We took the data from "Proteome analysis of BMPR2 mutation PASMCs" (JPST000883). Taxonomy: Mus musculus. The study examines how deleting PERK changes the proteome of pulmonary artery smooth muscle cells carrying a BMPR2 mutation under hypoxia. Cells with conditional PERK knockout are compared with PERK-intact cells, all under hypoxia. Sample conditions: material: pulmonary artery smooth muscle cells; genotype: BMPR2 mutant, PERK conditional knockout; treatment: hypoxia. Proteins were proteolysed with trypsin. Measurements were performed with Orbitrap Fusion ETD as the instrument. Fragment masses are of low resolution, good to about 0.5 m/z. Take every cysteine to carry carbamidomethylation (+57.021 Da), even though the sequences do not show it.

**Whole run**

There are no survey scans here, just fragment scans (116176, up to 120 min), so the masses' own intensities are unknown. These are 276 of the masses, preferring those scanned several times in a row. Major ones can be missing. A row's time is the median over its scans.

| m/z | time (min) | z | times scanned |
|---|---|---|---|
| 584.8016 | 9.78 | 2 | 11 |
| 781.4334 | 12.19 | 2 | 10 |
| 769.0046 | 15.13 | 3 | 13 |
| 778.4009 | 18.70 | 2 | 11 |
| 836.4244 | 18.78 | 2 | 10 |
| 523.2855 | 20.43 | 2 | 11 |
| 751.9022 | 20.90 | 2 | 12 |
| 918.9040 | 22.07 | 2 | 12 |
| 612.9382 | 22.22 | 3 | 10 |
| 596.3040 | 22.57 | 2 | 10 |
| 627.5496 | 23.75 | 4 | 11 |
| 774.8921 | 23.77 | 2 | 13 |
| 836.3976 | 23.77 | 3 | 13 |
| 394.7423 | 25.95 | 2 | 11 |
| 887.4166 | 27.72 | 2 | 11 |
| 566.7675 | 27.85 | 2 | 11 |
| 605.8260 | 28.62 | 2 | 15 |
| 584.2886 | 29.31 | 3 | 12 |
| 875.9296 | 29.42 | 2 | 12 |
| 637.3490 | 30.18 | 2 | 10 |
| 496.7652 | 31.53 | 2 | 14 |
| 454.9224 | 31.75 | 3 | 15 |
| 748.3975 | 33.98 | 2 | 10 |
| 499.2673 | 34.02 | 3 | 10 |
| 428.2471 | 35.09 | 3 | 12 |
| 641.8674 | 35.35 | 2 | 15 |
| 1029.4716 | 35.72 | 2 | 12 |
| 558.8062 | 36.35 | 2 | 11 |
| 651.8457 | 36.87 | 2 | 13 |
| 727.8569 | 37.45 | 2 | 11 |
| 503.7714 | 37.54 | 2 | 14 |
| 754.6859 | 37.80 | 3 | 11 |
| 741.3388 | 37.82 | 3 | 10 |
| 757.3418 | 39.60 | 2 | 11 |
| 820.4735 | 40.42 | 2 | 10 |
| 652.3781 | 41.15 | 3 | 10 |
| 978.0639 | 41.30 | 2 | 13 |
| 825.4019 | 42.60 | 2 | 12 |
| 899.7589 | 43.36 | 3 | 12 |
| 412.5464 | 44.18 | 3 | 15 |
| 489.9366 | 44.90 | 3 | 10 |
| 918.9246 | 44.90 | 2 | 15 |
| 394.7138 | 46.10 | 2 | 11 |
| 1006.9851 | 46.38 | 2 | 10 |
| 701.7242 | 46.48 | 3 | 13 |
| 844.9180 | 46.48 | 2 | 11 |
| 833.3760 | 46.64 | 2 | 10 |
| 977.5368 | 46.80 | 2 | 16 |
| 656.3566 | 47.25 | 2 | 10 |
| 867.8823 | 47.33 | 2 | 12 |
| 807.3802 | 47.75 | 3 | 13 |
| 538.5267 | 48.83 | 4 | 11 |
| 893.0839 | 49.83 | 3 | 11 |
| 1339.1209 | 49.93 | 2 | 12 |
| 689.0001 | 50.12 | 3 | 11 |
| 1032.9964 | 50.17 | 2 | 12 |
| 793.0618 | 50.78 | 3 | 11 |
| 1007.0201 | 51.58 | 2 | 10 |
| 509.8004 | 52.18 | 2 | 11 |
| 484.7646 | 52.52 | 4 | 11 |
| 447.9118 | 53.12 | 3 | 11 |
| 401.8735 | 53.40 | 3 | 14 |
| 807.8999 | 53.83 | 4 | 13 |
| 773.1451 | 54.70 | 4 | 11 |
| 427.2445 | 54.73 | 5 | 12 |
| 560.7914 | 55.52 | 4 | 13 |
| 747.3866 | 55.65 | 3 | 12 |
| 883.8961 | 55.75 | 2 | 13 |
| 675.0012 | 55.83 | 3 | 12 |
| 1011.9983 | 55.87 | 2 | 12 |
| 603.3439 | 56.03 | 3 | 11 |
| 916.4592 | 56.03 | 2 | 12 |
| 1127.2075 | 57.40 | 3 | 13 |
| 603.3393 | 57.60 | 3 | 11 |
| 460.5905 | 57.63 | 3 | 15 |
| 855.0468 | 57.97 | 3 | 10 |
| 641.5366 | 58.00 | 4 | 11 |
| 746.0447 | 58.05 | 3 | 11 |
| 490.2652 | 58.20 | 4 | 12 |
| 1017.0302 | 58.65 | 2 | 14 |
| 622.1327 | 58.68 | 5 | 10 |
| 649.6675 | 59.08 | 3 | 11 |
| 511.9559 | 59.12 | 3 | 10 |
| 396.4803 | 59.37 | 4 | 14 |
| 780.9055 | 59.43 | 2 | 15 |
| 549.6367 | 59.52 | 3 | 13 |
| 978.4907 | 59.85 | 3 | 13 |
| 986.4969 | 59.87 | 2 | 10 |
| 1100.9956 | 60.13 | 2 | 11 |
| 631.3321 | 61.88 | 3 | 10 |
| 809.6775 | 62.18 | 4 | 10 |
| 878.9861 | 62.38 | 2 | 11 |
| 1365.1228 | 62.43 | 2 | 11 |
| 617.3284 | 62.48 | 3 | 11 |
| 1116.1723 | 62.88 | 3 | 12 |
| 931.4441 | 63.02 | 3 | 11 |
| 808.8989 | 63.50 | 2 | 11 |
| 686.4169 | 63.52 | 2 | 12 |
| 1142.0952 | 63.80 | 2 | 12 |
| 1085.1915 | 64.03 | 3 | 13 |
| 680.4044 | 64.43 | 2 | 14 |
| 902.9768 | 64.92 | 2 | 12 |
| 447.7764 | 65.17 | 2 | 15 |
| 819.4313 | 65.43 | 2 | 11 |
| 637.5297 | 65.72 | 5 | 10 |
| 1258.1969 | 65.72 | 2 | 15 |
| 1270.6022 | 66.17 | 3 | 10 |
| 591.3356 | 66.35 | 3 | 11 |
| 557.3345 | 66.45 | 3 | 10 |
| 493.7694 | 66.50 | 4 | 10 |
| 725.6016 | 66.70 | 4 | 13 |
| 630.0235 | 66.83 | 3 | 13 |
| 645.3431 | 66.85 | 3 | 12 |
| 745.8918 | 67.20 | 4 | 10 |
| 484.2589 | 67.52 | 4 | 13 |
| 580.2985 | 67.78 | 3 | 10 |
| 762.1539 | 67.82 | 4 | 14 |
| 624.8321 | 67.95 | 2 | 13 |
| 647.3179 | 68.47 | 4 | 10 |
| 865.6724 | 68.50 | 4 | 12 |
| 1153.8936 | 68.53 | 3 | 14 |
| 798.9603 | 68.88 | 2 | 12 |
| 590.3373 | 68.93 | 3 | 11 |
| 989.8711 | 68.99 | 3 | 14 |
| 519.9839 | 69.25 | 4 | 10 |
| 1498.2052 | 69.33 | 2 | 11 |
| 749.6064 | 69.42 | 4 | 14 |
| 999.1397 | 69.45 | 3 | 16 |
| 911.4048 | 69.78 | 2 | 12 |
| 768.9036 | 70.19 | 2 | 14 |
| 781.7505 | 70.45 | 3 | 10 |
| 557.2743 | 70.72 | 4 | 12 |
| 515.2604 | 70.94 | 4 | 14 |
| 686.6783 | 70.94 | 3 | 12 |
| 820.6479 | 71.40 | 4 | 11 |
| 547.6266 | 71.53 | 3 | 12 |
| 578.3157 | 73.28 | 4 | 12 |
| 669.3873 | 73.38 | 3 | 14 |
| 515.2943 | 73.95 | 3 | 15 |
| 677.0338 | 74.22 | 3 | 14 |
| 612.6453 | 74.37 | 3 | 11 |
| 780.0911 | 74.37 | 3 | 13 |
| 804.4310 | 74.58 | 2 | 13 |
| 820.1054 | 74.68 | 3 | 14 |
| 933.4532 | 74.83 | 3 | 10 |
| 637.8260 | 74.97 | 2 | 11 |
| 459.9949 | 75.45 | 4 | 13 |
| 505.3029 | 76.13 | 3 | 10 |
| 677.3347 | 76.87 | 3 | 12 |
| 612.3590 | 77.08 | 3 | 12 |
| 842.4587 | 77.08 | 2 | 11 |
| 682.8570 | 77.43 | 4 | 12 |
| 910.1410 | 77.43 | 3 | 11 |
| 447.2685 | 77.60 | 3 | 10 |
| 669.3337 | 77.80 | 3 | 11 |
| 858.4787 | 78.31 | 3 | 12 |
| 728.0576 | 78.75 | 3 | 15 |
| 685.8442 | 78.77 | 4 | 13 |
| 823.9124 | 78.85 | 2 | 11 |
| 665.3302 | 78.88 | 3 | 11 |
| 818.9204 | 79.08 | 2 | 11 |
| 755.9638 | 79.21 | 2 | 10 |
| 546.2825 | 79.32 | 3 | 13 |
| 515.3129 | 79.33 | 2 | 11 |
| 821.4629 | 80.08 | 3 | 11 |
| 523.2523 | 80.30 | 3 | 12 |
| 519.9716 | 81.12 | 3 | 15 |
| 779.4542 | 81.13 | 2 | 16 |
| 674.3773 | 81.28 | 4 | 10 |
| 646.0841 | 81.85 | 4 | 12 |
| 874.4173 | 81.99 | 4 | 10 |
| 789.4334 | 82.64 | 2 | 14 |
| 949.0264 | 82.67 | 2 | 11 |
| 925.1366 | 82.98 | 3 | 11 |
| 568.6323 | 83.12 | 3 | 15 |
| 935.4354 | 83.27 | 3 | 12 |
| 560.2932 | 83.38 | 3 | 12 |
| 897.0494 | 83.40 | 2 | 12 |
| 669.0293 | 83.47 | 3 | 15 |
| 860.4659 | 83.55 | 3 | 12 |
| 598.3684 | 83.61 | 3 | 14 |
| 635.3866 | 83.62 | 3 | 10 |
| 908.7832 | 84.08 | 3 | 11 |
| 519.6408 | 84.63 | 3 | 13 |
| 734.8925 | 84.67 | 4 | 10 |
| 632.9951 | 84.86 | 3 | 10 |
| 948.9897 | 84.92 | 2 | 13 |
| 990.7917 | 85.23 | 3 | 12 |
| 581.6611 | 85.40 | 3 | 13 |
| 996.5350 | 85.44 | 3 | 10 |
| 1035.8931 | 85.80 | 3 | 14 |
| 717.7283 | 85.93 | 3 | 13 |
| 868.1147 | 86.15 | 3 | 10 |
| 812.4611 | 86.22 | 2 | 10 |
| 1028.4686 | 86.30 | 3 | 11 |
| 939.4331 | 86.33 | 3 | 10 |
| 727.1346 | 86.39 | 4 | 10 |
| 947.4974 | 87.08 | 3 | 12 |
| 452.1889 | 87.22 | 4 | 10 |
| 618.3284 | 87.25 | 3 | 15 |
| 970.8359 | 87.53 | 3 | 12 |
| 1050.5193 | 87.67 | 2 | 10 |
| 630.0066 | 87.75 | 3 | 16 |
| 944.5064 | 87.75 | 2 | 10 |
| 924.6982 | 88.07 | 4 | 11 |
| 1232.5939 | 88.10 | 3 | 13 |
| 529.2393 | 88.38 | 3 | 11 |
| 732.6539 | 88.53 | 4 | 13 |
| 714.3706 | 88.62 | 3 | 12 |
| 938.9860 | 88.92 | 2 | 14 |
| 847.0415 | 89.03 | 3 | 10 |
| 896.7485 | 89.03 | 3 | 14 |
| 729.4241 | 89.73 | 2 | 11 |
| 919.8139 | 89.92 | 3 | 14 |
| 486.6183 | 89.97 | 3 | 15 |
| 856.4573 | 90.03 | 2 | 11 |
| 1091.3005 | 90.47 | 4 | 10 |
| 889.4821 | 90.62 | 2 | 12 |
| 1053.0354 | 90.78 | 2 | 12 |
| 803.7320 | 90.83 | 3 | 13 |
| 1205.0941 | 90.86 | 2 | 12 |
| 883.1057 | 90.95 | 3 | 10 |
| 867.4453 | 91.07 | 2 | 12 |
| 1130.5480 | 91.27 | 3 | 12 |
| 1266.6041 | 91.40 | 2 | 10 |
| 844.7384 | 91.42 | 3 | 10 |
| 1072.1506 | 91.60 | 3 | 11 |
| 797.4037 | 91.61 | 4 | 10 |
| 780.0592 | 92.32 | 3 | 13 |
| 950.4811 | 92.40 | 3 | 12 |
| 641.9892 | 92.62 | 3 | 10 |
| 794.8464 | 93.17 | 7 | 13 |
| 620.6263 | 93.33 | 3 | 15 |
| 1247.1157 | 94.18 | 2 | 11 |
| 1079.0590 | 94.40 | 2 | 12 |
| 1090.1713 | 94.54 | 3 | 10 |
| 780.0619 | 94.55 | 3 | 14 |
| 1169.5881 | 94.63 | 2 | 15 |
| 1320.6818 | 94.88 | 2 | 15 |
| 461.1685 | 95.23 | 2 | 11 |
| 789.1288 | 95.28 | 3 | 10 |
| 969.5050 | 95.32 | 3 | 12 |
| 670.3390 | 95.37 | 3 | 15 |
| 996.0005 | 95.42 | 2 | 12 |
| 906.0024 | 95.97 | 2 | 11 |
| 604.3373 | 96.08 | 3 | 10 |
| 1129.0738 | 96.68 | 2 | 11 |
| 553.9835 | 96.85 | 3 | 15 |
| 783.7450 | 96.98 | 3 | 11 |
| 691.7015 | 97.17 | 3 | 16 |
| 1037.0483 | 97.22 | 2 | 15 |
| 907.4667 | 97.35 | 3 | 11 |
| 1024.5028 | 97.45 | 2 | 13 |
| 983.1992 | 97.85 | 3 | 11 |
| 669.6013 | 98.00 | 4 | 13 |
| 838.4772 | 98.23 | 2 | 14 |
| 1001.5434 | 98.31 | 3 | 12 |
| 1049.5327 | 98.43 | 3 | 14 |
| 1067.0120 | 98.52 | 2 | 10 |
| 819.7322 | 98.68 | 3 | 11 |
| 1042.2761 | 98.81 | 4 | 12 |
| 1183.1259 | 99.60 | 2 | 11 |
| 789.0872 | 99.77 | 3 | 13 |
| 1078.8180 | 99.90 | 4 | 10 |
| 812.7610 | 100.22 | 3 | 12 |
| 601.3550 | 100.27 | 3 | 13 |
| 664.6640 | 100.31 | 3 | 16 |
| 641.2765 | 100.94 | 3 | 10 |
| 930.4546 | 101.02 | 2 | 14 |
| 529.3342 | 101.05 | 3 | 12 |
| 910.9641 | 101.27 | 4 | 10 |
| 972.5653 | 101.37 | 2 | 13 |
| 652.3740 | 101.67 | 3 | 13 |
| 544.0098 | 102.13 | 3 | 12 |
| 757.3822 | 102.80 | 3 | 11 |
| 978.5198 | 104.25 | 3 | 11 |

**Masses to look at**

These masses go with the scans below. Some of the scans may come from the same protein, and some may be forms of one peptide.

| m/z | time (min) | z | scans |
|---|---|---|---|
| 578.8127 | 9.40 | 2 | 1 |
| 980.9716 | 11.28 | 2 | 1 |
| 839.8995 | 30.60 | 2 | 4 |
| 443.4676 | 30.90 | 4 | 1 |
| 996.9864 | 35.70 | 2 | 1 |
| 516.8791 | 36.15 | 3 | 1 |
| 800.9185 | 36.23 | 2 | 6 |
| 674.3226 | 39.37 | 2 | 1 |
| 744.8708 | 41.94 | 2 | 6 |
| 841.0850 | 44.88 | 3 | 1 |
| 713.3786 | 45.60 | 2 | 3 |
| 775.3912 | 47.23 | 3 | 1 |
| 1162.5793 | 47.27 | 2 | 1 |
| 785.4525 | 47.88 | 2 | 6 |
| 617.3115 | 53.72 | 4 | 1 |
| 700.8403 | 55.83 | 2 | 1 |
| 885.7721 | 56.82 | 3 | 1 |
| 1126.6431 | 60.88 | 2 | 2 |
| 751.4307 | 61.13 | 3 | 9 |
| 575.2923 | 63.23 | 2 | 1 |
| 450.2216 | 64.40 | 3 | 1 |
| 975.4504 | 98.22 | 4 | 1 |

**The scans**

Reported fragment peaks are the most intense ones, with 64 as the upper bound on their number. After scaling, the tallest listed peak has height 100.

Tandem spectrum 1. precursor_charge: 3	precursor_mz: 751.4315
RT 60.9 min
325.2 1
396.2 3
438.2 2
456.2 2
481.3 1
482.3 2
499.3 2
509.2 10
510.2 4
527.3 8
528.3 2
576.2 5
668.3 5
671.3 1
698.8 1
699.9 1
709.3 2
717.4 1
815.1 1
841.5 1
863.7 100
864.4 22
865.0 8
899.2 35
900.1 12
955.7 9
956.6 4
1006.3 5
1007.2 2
Assignments: 438.2 is b5-H2O, 456.2 is b5, 509.2 is b6-H2O, 510.2 is b6-H2O 13C, 527.3 is b6, 528.3 is b6 13C, 576.2 is y16^3, 863.7 is y16^2, 899.2 is y17^2, 955.7 is y18^2, 1006.3 is y19^2
Interpretation: AGLTLAPPEGTLPAPPPRDLLR
Assignment confidence: probable

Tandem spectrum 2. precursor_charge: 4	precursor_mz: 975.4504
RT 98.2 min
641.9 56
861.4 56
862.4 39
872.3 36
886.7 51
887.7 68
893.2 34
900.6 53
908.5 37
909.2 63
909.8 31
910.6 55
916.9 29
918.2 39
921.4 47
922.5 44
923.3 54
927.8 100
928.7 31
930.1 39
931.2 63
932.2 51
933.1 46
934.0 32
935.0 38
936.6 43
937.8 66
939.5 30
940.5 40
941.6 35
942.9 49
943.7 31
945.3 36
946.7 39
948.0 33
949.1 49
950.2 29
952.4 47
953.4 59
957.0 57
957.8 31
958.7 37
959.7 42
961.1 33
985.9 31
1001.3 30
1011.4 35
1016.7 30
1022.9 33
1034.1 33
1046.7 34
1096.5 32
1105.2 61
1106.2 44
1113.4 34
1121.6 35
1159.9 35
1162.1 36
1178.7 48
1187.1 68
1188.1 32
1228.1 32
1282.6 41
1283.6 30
Assignments: 1105.2 is y20^2, 1282.6 is y11, 1283.6 is y11 13C
Interpretation: (ac)-SSSFELSVQDLNDLLSDGSGCYSLPSQPCNEVVPR
Assignment confidence: uncertain

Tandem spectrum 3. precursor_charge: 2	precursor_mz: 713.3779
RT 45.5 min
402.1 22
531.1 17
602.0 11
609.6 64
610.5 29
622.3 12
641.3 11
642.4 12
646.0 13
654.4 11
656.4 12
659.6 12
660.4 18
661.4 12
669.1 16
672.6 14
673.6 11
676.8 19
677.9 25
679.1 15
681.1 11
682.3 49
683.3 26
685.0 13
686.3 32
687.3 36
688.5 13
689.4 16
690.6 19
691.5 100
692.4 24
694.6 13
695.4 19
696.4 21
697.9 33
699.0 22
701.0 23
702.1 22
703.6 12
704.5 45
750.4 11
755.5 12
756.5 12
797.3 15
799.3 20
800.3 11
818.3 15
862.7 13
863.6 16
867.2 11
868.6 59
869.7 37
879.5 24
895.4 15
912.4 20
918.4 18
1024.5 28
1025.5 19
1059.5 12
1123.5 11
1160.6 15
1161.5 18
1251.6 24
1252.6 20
Assignments: 402.1 is y3, 531.1 is y4, 660.4 is y5, 704.5 is precursor-H2O^2, 895.4 is b7, 912.4 is y7-NH3, 1024.5 is b8, 1025.5 is b8 13C, 1059.5 is y8-NH3, 1123.5 is b9, 1160.6 is y9-NH3, 1251.6 is b10, 1252.6 is b10 13C
Interpretation: TFTFLREEVQR
Assignment confidence: secure

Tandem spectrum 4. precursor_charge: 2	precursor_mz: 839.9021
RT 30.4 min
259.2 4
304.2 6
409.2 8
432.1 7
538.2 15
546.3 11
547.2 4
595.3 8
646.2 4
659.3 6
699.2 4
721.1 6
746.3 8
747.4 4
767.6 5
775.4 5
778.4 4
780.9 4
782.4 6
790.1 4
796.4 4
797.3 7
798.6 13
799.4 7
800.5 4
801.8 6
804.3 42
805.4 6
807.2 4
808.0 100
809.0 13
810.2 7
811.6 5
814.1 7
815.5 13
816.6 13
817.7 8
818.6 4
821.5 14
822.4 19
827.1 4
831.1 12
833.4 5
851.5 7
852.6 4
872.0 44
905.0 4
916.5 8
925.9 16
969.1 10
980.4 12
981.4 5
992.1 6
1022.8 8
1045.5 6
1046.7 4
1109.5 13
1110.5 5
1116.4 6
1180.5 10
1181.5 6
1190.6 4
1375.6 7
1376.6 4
Assignments: 304.2 is b3, 432.1 is y3, 546.3 is b5, 547.2 is b5 13C, 659.3 is b6, 831.1 is precursor-H2O^2, 1375.6 is y11
Interpretation: TSDEILCEGELEKR
Assignment confidence: probable

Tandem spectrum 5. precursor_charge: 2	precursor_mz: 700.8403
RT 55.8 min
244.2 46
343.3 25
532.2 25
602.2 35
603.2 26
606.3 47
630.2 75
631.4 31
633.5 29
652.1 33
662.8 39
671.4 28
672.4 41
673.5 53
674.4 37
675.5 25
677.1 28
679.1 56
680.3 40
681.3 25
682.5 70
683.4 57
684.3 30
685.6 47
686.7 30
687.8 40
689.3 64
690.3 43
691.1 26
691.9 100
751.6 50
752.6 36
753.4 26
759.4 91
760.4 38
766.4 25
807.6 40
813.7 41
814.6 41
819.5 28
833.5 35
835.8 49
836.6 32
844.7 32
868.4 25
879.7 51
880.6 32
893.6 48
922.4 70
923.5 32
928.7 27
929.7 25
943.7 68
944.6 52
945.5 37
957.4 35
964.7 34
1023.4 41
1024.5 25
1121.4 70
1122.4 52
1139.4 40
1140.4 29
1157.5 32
Assignments: 244.2 is y2, 343.3 is y3, 630.2 is y5, 631.4 is y5 13C, 691.9 is precursor-H2O^2, 759.4 is y6, 760.4 is y6 13C, 922.4 is y7, 923.5 is y7 13C, 957.4 is b7, 1023.4 is y8, 1024.5 is y8 13C, 1157.5 is b9
Interpretation: ETFTYEWTVPK
Assignment confidence: secure

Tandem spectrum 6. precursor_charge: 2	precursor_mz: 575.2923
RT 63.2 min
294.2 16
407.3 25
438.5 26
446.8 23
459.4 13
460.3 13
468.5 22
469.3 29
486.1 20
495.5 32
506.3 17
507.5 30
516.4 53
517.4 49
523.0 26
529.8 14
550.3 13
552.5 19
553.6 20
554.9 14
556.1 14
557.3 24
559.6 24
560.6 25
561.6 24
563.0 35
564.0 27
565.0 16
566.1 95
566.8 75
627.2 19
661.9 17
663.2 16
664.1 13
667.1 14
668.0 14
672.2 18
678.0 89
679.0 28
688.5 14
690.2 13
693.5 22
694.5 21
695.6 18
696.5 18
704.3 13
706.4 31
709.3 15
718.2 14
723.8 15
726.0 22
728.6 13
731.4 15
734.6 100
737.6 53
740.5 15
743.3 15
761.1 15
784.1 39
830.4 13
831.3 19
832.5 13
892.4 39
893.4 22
Assignments: 294.2 is y2, 407.3 is y3, 446.8 is y7^2, 495.5 is y8^2, 506.3 is y4, 566.1 is precursor-H2O^2, 706.4 is y6, 743.3 is b6, 892.4 is y7, 893.4 is y7 13C
Interpretation: CPWEAVIFK
Assignment confidence: secure

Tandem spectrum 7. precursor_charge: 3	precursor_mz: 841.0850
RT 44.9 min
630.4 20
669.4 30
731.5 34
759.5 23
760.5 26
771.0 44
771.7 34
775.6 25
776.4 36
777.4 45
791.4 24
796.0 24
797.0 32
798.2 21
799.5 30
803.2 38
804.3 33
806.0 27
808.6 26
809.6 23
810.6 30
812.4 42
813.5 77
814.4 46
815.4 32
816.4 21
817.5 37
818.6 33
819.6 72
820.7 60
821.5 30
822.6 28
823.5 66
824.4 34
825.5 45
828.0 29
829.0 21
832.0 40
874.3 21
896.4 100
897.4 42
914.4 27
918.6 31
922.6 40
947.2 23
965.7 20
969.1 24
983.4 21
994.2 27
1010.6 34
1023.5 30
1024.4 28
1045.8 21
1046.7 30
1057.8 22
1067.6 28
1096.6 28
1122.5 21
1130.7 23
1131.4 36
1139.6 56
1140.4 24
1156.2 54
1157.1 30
Compared with scan 5, the neutral mass is about 1120.57 Da heavier. The peaks in common include that scan's y5, y6, y7 and y8.
Assignments: 630.4 is y5, 759.5 is y6, 812.4 is y21^3, 813.5 is y13^2, 825.5 is b8, 896.4 is b9, 897.4 is b9 13C, 922.6 is y7, 1010.6 is y17^2, 1023.5 is y8, 1139.6 is b20^2
Interpretation: SSQQASHVAPKETFTYEWTVPK
Assignment confidence: probable

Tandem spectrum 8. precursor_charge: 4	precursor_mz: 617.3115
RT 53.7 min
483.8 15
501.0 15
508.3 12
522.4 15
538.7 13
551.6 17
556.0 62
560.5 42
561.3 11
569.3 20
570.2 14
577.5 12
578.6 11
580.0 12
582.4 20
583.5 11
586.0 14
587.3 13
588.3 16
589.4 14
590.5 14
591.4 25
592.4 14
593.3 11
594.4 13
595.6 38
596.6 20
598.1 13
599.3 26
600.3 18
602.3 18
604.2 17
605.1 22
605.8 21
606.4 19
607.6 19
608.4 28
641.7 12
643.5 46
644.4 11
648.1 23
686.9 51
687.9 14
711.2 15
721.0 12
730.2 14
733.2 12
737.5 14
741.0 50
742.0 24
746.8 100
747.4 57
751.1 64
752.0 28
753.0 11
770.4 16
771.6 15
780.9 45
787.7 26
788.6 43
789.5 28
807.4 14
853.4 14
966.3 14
Assignments: 643.5 is y13^2, 686.9 is y14^2, 746.8 is y22^3, 751.1 is y15^2, 807.4 is y16^2, 853.4 is b8
Interpretation: DLPTVQQALQSGSSEEGVSAVAHR
Assignment confidence: probable

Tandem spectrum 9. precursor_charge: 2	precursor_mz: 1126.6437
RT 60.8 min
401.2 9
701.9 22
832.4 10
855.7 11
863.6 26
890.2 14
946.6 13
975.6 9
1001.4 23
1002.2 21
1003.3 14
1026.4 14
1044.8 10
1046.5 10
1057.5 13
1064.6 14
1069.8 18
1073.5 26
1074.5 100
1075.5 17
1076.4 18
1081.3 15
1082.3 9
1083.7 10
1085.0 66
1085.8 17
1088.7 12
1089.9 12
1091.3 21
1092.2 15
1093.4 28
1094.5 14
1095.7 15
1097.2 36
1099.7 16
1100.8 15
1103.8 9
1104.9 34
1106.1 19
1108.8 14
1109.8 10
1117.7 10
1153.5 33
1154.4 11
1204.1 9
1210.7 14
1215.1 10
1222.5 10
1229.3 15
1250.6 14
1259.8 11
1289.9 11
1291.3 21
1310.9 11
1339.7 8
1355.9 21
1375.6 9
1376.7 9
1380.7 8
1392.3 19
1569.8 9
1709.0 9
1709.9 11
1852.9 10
Assignments: 401.2 is y3, 701.9 is y13^2, 832.4 is b9-H2O, 863.6 is y16^2, 946.6 is y8-NH3 or y18-H2O^2, 1091.3 is y21^2, 1103.8 is b12-H2O, 1117.7 is precursor-H2O^2, 1289.9 is b14, 1709.0 is y16-NH3 or a18
Interpretation: AGLTLAPPEGTLPAPPPRDLLR
Assignment confidence: uncertain

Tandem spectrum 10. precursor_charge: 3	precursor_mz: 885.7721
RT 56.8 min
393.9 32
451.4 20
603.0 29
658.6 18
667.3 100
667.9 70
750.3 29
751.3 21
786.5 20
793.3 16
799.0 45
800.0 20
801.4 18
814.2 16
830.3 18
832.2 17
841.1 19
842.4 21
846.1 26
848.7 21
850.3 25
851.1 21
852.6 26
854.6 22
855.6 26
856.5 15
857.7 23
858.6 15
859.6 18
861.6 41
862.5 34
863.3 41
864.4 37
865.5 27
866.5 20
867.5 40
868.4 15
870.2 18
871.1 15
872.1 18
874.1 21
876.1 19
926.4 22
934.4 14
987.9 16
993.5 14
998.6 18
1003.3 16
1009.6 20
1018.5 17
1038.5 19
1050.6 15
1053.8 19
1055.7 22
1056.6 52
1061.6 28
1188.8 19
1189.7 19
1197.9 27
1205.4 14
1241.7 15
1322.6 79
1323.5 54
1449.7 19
Assignments: 393.9 is y7^2, 451.4 is y8^2, 667.3 is y12^2, 786.5 is y7, 799.0 is y21^3, 993.5 is b8-H2O, 998.6 is y9-H2O or b18-H2O^2, 1018.5 is y18^2, 1056.6 is y10-NH3 or b19^2, 1197.9 is y21^2, 1322.6 is b11, 1323.5 is b11 13C
Interpretation: TCPYVSFRVPDYPGDDGSVLVRR
Assignment confidence: probable

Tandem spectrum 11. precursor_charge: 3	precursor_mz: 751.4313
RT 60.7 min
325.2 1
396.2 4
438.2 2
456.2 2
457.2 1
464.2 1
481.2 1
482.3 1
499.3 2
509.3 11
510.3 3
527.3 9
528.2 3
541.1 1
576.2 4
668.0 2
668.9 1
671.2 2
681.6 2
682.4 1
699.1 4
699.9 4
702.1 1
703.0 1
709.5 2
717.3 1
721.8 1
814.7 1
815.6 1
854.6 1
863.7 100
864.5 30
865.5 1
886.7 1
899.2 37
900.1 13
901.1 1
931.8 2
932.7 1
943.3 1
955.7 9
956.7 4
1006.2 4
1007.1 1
The same precursor as scan 1 and at about the same time. Recurring here: scan 1's b5, b6, y16^2, y16^3, y17^2, y18^2 and y19^2.
Assignments: 438.2 is b5-H2O, 456.2 is b5, 509.3 is b6-H2O, 510.3 is b6-H2O 13C, 527.3 is b6, 528.2 is b6 13C, 576.2 is y16^3, 863.7 is y16^2, 899.2 is y17^2, 955.7 is y18^2, 1006.2 is y19^2
Interpretation: AGLTLAPPEGTLPAPPPRDLLR
Assignment confidence: probable

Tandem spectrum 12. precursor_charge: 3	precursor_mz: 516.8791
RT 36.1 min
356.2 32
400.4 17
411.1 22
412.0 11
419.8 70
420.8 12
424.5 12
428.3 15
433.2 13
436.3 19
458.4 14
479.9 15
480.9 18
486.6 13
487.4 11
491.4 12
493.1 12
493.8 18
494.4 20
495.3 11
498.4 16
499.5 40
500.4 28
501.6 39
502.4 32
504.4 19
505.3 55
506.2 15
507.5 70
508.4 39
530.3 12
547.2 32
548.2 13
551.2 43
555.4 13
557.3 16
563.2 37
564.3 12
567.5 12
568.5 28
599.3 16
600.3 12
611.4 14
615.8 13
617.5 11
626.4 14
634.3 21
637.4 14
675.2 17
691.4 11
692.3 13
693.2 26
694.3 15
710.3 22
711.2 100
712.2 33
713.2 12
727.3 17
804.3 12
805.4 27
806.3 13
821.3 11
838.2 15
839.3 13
Assignments: 419.8 is b7^2, 433.2 is b4, 499.5 is b8^2, 501.6 is y7^2, 547.2 is b5, 548.2 is b5 13C, 551.2 is y4, 557.3 is b9^2, 637.4 is b10^2, 710.3 is b6, 711.2 is y5, 712.2 is y5 13C
Interpretation: FGLDNYQCDCTR
Assignment confidence: secure

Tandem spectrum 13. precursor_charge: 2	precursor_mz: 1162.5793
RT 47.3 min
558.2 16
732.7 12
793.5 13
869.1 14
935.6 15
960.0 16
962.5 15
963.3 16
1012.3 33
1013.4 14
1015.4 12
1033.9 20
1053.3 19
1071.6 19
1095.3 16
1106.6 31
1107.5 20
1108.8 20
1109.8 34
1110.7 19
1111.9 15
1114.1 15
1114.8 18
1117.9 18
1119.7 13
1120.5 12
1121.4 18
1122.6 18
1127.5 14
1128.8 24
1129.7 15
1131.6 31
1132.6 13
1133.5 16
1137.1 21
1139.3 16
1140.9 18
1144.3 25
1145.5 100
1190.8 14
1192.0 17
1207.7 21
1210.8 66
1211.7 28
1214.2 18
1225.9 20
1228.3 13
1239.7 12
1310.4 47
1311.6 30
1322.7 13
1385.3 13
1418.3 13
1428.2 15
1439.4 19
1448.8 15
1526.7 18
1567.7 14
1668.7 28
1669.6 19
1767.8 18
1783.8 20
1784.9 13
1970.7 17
Assignments: 558.2 is y5, 962.5 is y8, 1109.8 is y9, 1110.7 is y9 13C, 1310.4 is y11, 1311.6 is y11 13C, 1567.7 is y13, 1668.7 is y14, 1669.6 is y14 13C, 1783.8 is y15, 1784.9 is y15 13C
Interpretation: KLISVDTEQSNFYLQNGPDR
Assignment confidence: probable

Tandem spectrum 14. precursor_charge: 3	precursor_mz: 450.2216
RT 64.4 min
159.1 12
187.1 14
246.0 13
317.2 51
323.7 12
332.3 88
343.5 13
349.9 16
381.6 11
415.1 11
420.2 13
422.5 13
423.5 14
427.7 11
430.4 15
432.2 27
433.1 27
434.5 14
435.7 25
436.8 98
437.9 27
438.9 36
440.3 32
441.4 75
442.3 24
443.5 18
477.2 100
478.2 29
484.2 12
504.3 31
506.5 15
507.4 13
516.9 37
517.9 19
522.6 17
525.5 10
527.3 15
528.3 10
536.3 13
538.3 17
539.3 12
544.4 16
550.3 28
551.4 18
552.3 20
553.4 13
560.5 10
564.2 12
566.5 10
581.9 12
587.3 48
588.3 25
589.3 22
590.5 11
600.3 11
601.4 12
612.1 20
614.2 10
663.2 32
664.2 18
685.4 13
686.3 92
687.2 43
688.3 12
Assignments: 246.0 is y2 or a2, 317.2 is y3, 332.3 is y5^2, 381.6 is y6^2, 436.8 is b7^2, 477.2 is y4, 478.2 is y4 13C, 516.9 is b8^2, 538.3 is y9^2, 552.3 is b9^2, 587.3 is b5, 588.3 is b5 13C, 663.2 is y5, 664.2 is y5 13C, 686.3 is b6, 687.2 is b6 13C
Interpretation: CLIAEVWCAAR
Assignment confidence: secure

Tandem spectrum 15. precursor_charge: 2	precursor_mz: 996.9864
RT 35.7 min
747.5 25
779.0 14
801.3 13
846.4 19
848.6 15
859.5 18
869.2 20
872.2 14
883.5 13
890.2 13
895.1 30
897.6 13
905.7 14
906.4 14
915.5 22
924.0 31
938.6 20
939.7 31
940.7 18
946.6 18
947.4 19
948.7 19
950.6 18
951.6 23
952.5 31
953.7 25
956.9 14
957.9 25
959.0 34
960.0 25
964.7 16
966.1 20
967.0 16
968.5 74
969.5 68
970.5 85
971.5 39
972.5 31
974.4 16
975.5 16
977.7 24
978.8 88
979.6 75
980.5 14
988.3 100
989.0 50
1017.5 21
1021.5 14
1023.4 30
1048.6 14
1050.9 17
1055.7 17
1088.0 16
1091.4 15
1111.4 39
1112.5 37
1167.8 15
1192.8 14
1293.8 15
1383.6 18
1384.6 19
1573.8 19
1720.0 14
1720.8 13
Assignments: 747.5 is y13^2, 846.4 is b7-NH3, 859.5 is y7, 869.2 is y15^2, 924.0 is b16^2 or y16-H2O^2, 946.6 is y8, 988.3 is precursor-H2O^2, 1017.5 is y9, 1293.8 is y11
Interpretation: QQQDEAYLASLRADQEK
Assignment confidence: probable

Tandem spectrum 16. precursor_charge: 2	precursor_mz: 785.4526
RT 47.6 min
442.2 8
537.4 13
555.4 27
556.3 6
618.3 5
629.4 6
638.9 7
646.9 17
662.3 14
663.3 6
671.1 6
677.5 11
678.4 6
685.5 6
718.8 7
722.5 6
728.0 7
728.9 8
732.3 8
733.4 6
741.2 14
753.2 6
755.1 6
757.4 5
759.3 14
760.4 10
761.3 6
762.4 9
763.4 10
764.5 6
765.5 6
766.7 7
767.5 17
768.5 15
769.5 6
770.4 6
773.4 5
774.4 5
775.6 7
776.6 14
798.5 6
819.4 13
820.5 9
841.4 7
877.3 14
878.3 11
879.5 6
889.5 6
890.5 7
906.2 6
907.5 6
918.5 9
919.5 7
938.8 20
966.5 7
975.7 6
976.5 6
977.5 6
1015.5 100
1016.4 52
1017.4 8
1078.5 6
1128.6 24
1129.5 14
Assignments: -
Interpretation: unknown

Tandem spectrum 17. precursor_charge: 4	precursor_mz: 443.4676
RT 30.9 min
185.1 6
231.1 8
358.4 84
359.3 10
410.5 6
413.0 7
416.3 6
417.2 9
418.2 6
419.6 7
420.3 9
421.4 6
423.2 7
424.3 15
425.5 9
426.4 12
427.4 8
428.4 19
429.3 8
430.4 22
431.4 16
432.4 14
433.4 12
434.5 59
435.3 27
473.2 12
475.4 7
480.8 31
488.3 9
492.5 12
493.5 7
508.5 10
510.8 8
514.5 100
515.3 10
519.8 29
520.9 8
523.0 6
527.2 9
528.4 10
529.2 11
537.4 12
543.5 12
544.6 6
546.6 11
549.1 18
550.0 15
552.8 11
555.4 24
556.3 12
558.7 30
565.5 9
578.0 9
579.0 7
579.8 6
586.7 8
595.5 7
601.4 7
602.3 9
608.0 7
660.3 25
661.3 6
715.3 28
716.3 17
Assignments: 473.2 is y9^2, 565.5 is y11^2
Interpretation: DGGEALVSPDGTVTEAPR
Assignment confidence: uncertain

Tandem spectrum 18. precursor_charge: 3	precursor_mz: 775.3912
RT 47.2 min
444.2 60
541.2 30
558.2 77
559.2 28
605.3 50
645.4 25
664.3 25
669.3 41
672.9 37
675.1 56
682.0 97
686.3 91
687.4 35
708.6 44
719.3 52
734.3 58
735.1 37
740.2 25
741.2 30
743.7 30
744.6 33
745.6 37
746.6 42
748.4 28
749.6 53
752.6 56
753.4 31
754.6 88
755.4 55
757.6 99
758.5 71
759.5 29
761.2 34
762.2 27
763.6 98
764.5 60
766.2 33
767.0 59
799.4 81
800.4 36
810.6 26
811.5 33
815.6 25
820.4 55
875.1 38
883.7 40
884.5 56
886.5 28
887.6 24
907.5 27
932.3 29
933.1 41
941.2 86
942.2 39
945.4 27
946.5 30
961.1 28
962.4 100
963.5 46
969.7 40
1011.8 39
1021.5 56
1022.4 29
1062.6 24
Assignments: 444.2 is y4, 541.2 is b5 or y5-NH3, 558.2 is y5, 559.2 is y5 13C, 682.0 is b12^2, 686.3 is y6, 687.4 is y6 13C, 763.6 is b13^2, 799.4 is y7, 800.4 is y7 13C, 886.5 is b8, 941.2 is b16^2, 945.4 is y8-NH3, 962.4 is y8, 963.5 is y8 13C, 969.7 is b17^2
Interpretation: KLISVDTEQSNFYLQNGPDR
Assignment confidence: secure

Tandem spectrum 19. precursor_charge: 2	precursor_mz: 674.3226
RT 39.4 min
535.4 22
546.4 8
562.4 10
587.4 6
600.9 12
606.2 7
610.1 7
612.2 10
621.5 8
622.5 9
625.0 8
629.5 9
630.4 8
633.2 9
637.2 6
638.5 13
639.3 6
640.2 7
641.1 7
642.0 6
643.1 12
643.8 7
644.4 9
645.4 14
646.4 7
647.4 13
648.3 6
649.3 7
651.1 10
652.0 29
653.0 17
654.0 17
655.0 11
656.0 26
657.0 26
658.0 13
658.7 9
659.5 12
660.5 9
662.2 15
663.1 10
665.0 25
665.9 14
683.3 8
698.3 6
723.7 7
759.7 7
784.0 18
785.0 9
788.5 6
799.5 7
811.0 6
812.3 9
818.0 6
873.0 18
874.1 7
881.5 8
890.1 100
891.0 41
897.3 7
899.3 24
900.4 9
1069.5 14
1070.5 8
Assignments: 535.4 is y9^2, 546.4 is y4, 600.9 is y10^2, 683.3 is y5, 812.3 is y6, 899.3 is y7, 900.4 is y7 13C, 1069.5 is y9, 1070.5 is y9 13C
Interpretation: FMGLSEHEIER
Assignment confidence: secure

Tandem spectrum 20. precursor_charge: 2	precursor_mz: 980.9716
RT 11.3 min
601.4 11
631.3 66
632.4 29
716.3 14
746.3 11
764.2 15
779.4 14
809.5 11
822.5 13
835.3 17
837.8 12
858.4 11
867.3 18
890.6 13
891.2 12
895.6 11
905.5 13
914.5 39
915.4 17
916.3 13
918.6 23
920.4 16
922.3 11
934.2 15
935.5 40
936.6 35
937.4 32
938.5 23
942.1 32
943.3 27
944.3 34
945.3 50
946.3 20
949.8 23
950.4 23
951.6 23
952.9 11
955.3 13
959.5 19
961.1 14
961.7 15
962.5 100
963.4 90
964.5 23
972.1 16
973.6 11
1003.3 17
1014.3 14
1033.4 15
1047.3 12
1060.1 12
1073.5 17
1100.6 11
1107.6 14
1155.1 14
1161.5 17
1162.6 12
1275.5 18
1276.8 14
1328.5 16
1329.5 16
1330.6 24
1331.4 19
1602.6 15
Assignments: 716.3 is y7, 972.1 is precursor-H2O^2, 1003.3 is y10, 1161.5 is y12, 1162.6 is y12 13C, 1275.5 is y13, 1602.6 is b17
Interpretation: KGTENGVNGTVTSNGADSPR
Assignment confidence: probable

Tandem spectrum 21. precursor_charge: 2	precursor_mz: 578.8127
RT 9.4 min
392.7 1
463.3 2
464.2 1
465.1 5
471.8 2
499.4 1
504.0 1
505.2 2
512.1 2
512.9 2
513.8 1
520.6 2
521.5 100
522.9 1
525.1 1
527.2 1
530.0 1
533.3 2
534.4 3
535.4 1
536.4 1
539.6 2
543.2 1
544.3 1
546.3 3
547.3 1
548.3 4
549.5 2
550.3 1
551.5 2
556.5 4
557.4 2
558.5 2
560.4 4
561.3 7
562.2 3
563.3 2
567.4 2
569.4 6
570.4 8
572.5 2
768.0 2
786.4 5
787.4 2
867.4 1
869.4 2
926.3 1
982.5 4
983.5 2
Assignments: 471.8 is y8^2, 521.5 is y9^2, 786.4 is y7, 787.4 is y7 13C, 982.5 is b9, 983.5 is b9 13C
Interpretation: DVRGNQQALR
Assignment confidence: secure

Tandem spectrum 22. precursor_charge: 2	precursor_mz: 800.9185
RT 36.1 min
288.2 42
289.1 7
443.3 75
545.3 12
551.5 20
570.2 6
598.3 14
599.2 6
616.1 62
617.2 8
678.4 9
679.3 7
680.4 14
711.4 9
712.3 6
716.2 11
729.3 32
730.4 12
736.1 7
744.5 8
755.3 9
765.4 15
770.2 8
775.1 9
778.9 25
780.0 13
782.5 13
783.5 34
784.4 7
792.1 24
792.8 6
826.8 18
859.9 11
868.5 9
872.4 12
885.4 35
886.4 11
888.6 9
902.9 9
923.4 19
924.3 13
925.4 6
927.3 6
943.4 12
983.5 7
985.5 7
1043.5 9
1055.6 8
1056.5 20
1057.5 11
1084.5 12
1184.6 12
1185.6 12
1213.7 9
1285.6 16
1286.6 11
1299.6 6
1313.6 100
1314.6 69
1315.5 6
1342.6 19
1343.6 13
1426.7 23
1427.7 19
Assignments: 288.2 is y2, 443.3 is y7^2, 545.3 is y4, 551.5 is y9^2, 598.3 is y5-H2O, 599.2 is y5-H2O 13C, 616.1 is y10^2 or y5, 680.4 is y11^2, 711.4 is y6-H2O, 716.2 is b6, 729.3 is y6, 730.4 is y6 13C, 744.5 is y12^2, 792.1 is precursor-H2O^2, 868.5 is y7-NH3, 872.4 is b7, 885.4 is y7, 886.4 is y7 13C, 983.5 is y8-NH3, 985.5 is b8, 1056.5 is b9, 1057.5 is b9 13C, 1084.5 is y9-NH3, 1184.6 is b10, 1213.7 is y10-NH3, 1285.6 is a11, 1313.6 is b11, 1314.6 is b11 13C, 1342.6 is y11-NH3, 1343.6 is y11-NH3 13C, 1426.7 is b12, 1427.7 is b12 13C
Interpretation: IQEETDRLAQELR
Assignment confidence: secure

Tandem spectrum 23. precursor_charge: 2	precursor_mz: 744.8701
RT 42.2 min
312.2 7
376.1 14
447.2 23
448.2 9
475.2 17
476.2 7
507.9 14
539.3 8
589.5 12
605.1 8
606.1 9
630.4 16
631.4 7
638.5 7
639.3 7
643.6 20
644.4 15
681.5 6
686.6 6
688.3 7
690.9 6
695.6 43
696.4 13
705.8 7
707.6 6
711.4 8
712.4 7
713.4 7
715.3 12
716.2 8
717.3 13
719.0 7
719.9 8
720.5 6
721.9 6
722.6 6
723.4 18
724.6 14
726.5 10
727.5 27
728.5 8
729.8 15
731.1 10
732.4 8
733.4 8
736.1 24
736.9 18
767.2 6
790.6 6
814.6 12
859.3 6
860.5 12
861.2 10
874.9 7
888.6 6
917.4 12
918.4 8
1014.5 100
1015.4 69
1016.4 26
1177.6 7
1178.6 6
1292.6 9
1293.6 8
Assignments: 312.2 is b3, 447.2 is a4, 475.2 is b4, 476.2 is b4 13C, 507.9 is y10^2, 589.5 is y11^2, 630.4 is y6, 631.4 is y6 13C, 695.6 is y13^2, 736.1 is precursor-H2O^2, 859.3 is b8, 860.5 is y8, 917.4 is y9, 918.4 is y9 13C, 1014.5 is y10, 1015.4 is y10 13C, 1177.6 is y11, 1178.6 is y11 13C, 1292.6 is y12, 1293.6 is y12 13C
Interpretation: VPDYPGDDGSVLVR
Assignment confidence: secure

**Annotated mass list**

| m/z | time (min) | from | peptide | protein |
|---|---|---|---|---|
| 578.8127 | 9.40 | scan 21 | DVRGNQQALR | Tcirg1 |
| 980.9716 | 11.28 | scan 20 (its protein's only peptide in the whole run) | KGTENGVNGTVTSNGADSPR | Tram1 (rests on one peptide) |
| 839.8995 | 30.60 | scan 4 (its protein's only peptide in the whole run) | TSDEILCEGELEKR | Phlda2 (rests on one peptide) |
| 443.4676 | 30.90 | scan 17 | DGGEALVSPDGTVTEAPR (uncertain) | Ahcyl2, if the peptide is right |
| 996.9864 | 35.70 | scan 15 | QQQDEAYLASLRADQEK | Faf2 |
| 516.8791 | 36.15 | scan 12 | FGLDNYQCDCTR | Ptgs1 |
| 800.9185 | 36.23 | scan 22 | IQEETDRLAQELR | Tcirg1 |
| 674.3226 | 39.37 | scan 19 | FMGLSEHEIER | Tnfrsf1a |
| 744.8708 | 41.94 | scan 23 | VPDYPGDDGSVLVR | Ptgs1 |
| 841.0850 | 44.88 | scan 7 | SSQQASHVAPKETFTYEWTVPK | a variant or close relative of Cp |
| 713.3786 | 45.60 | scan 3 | TFTFLREEVQR | Tcirg1 |
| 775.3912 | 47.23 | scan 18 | KLISVDTEQSNFYLQNGPDR | Cp |
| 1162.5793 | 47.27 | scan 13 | KLISVDTEQSNFYLQNGPDR | Cp |
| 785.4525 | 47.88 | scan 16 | unlabelled | - |
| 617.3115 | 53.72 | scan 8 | DLPTVQQALQSGSSEEGVSAVAHR | Tcirg1 |
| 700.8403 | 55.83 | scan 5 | ETFTYEWTVPK | Cp |
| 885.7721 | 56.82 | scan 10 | TCPYVSFRVPDYPGDDGSVLVRR | Ptgs1 |
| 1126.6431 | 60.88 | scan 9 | AGLTLAPPEGTLPAPPPRDLLR (uncertain) | Tcirg1, if the peptide is right |
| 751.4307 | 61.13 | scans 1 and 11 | AGLTLAPPEGTLPAPPPRDLLR | Tcirg1 |
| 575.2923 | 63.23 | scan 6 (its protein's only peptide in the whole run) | CPWEAVIFK | Ccl7 (rests on one peptide) |
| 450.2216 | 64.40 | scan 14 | CLIAEVWCAAR | Tcirg1 |
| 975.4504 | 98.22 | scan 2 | (ac)-SSSFELSVQDLNDLLSDGSGCYSLPSQPCNEVVPR (uncertain) | Dusp3, if the peptide is right |

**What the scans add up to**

- Scans 1, 3, 8, 11, 14, 21 and 22: 6 peptides of V-type proton ATPase subunit a (Tcirg1, Q91W06). These scans cover residues 64-119 and 318-352 of its 834 residues. Scan 9 may belong here too.
- Scans 5, 7, 13 and 18: 3 peptides of Ceruloplasmin (Cp, Q61147) or of its close relatives.
- Scans 10, 12 and 23: 3 peptides of Prostaglandin G/H synthase 1 (Ptgs1, P22437). These scans cover residues 52-63 and 576-598 of its 602 residues.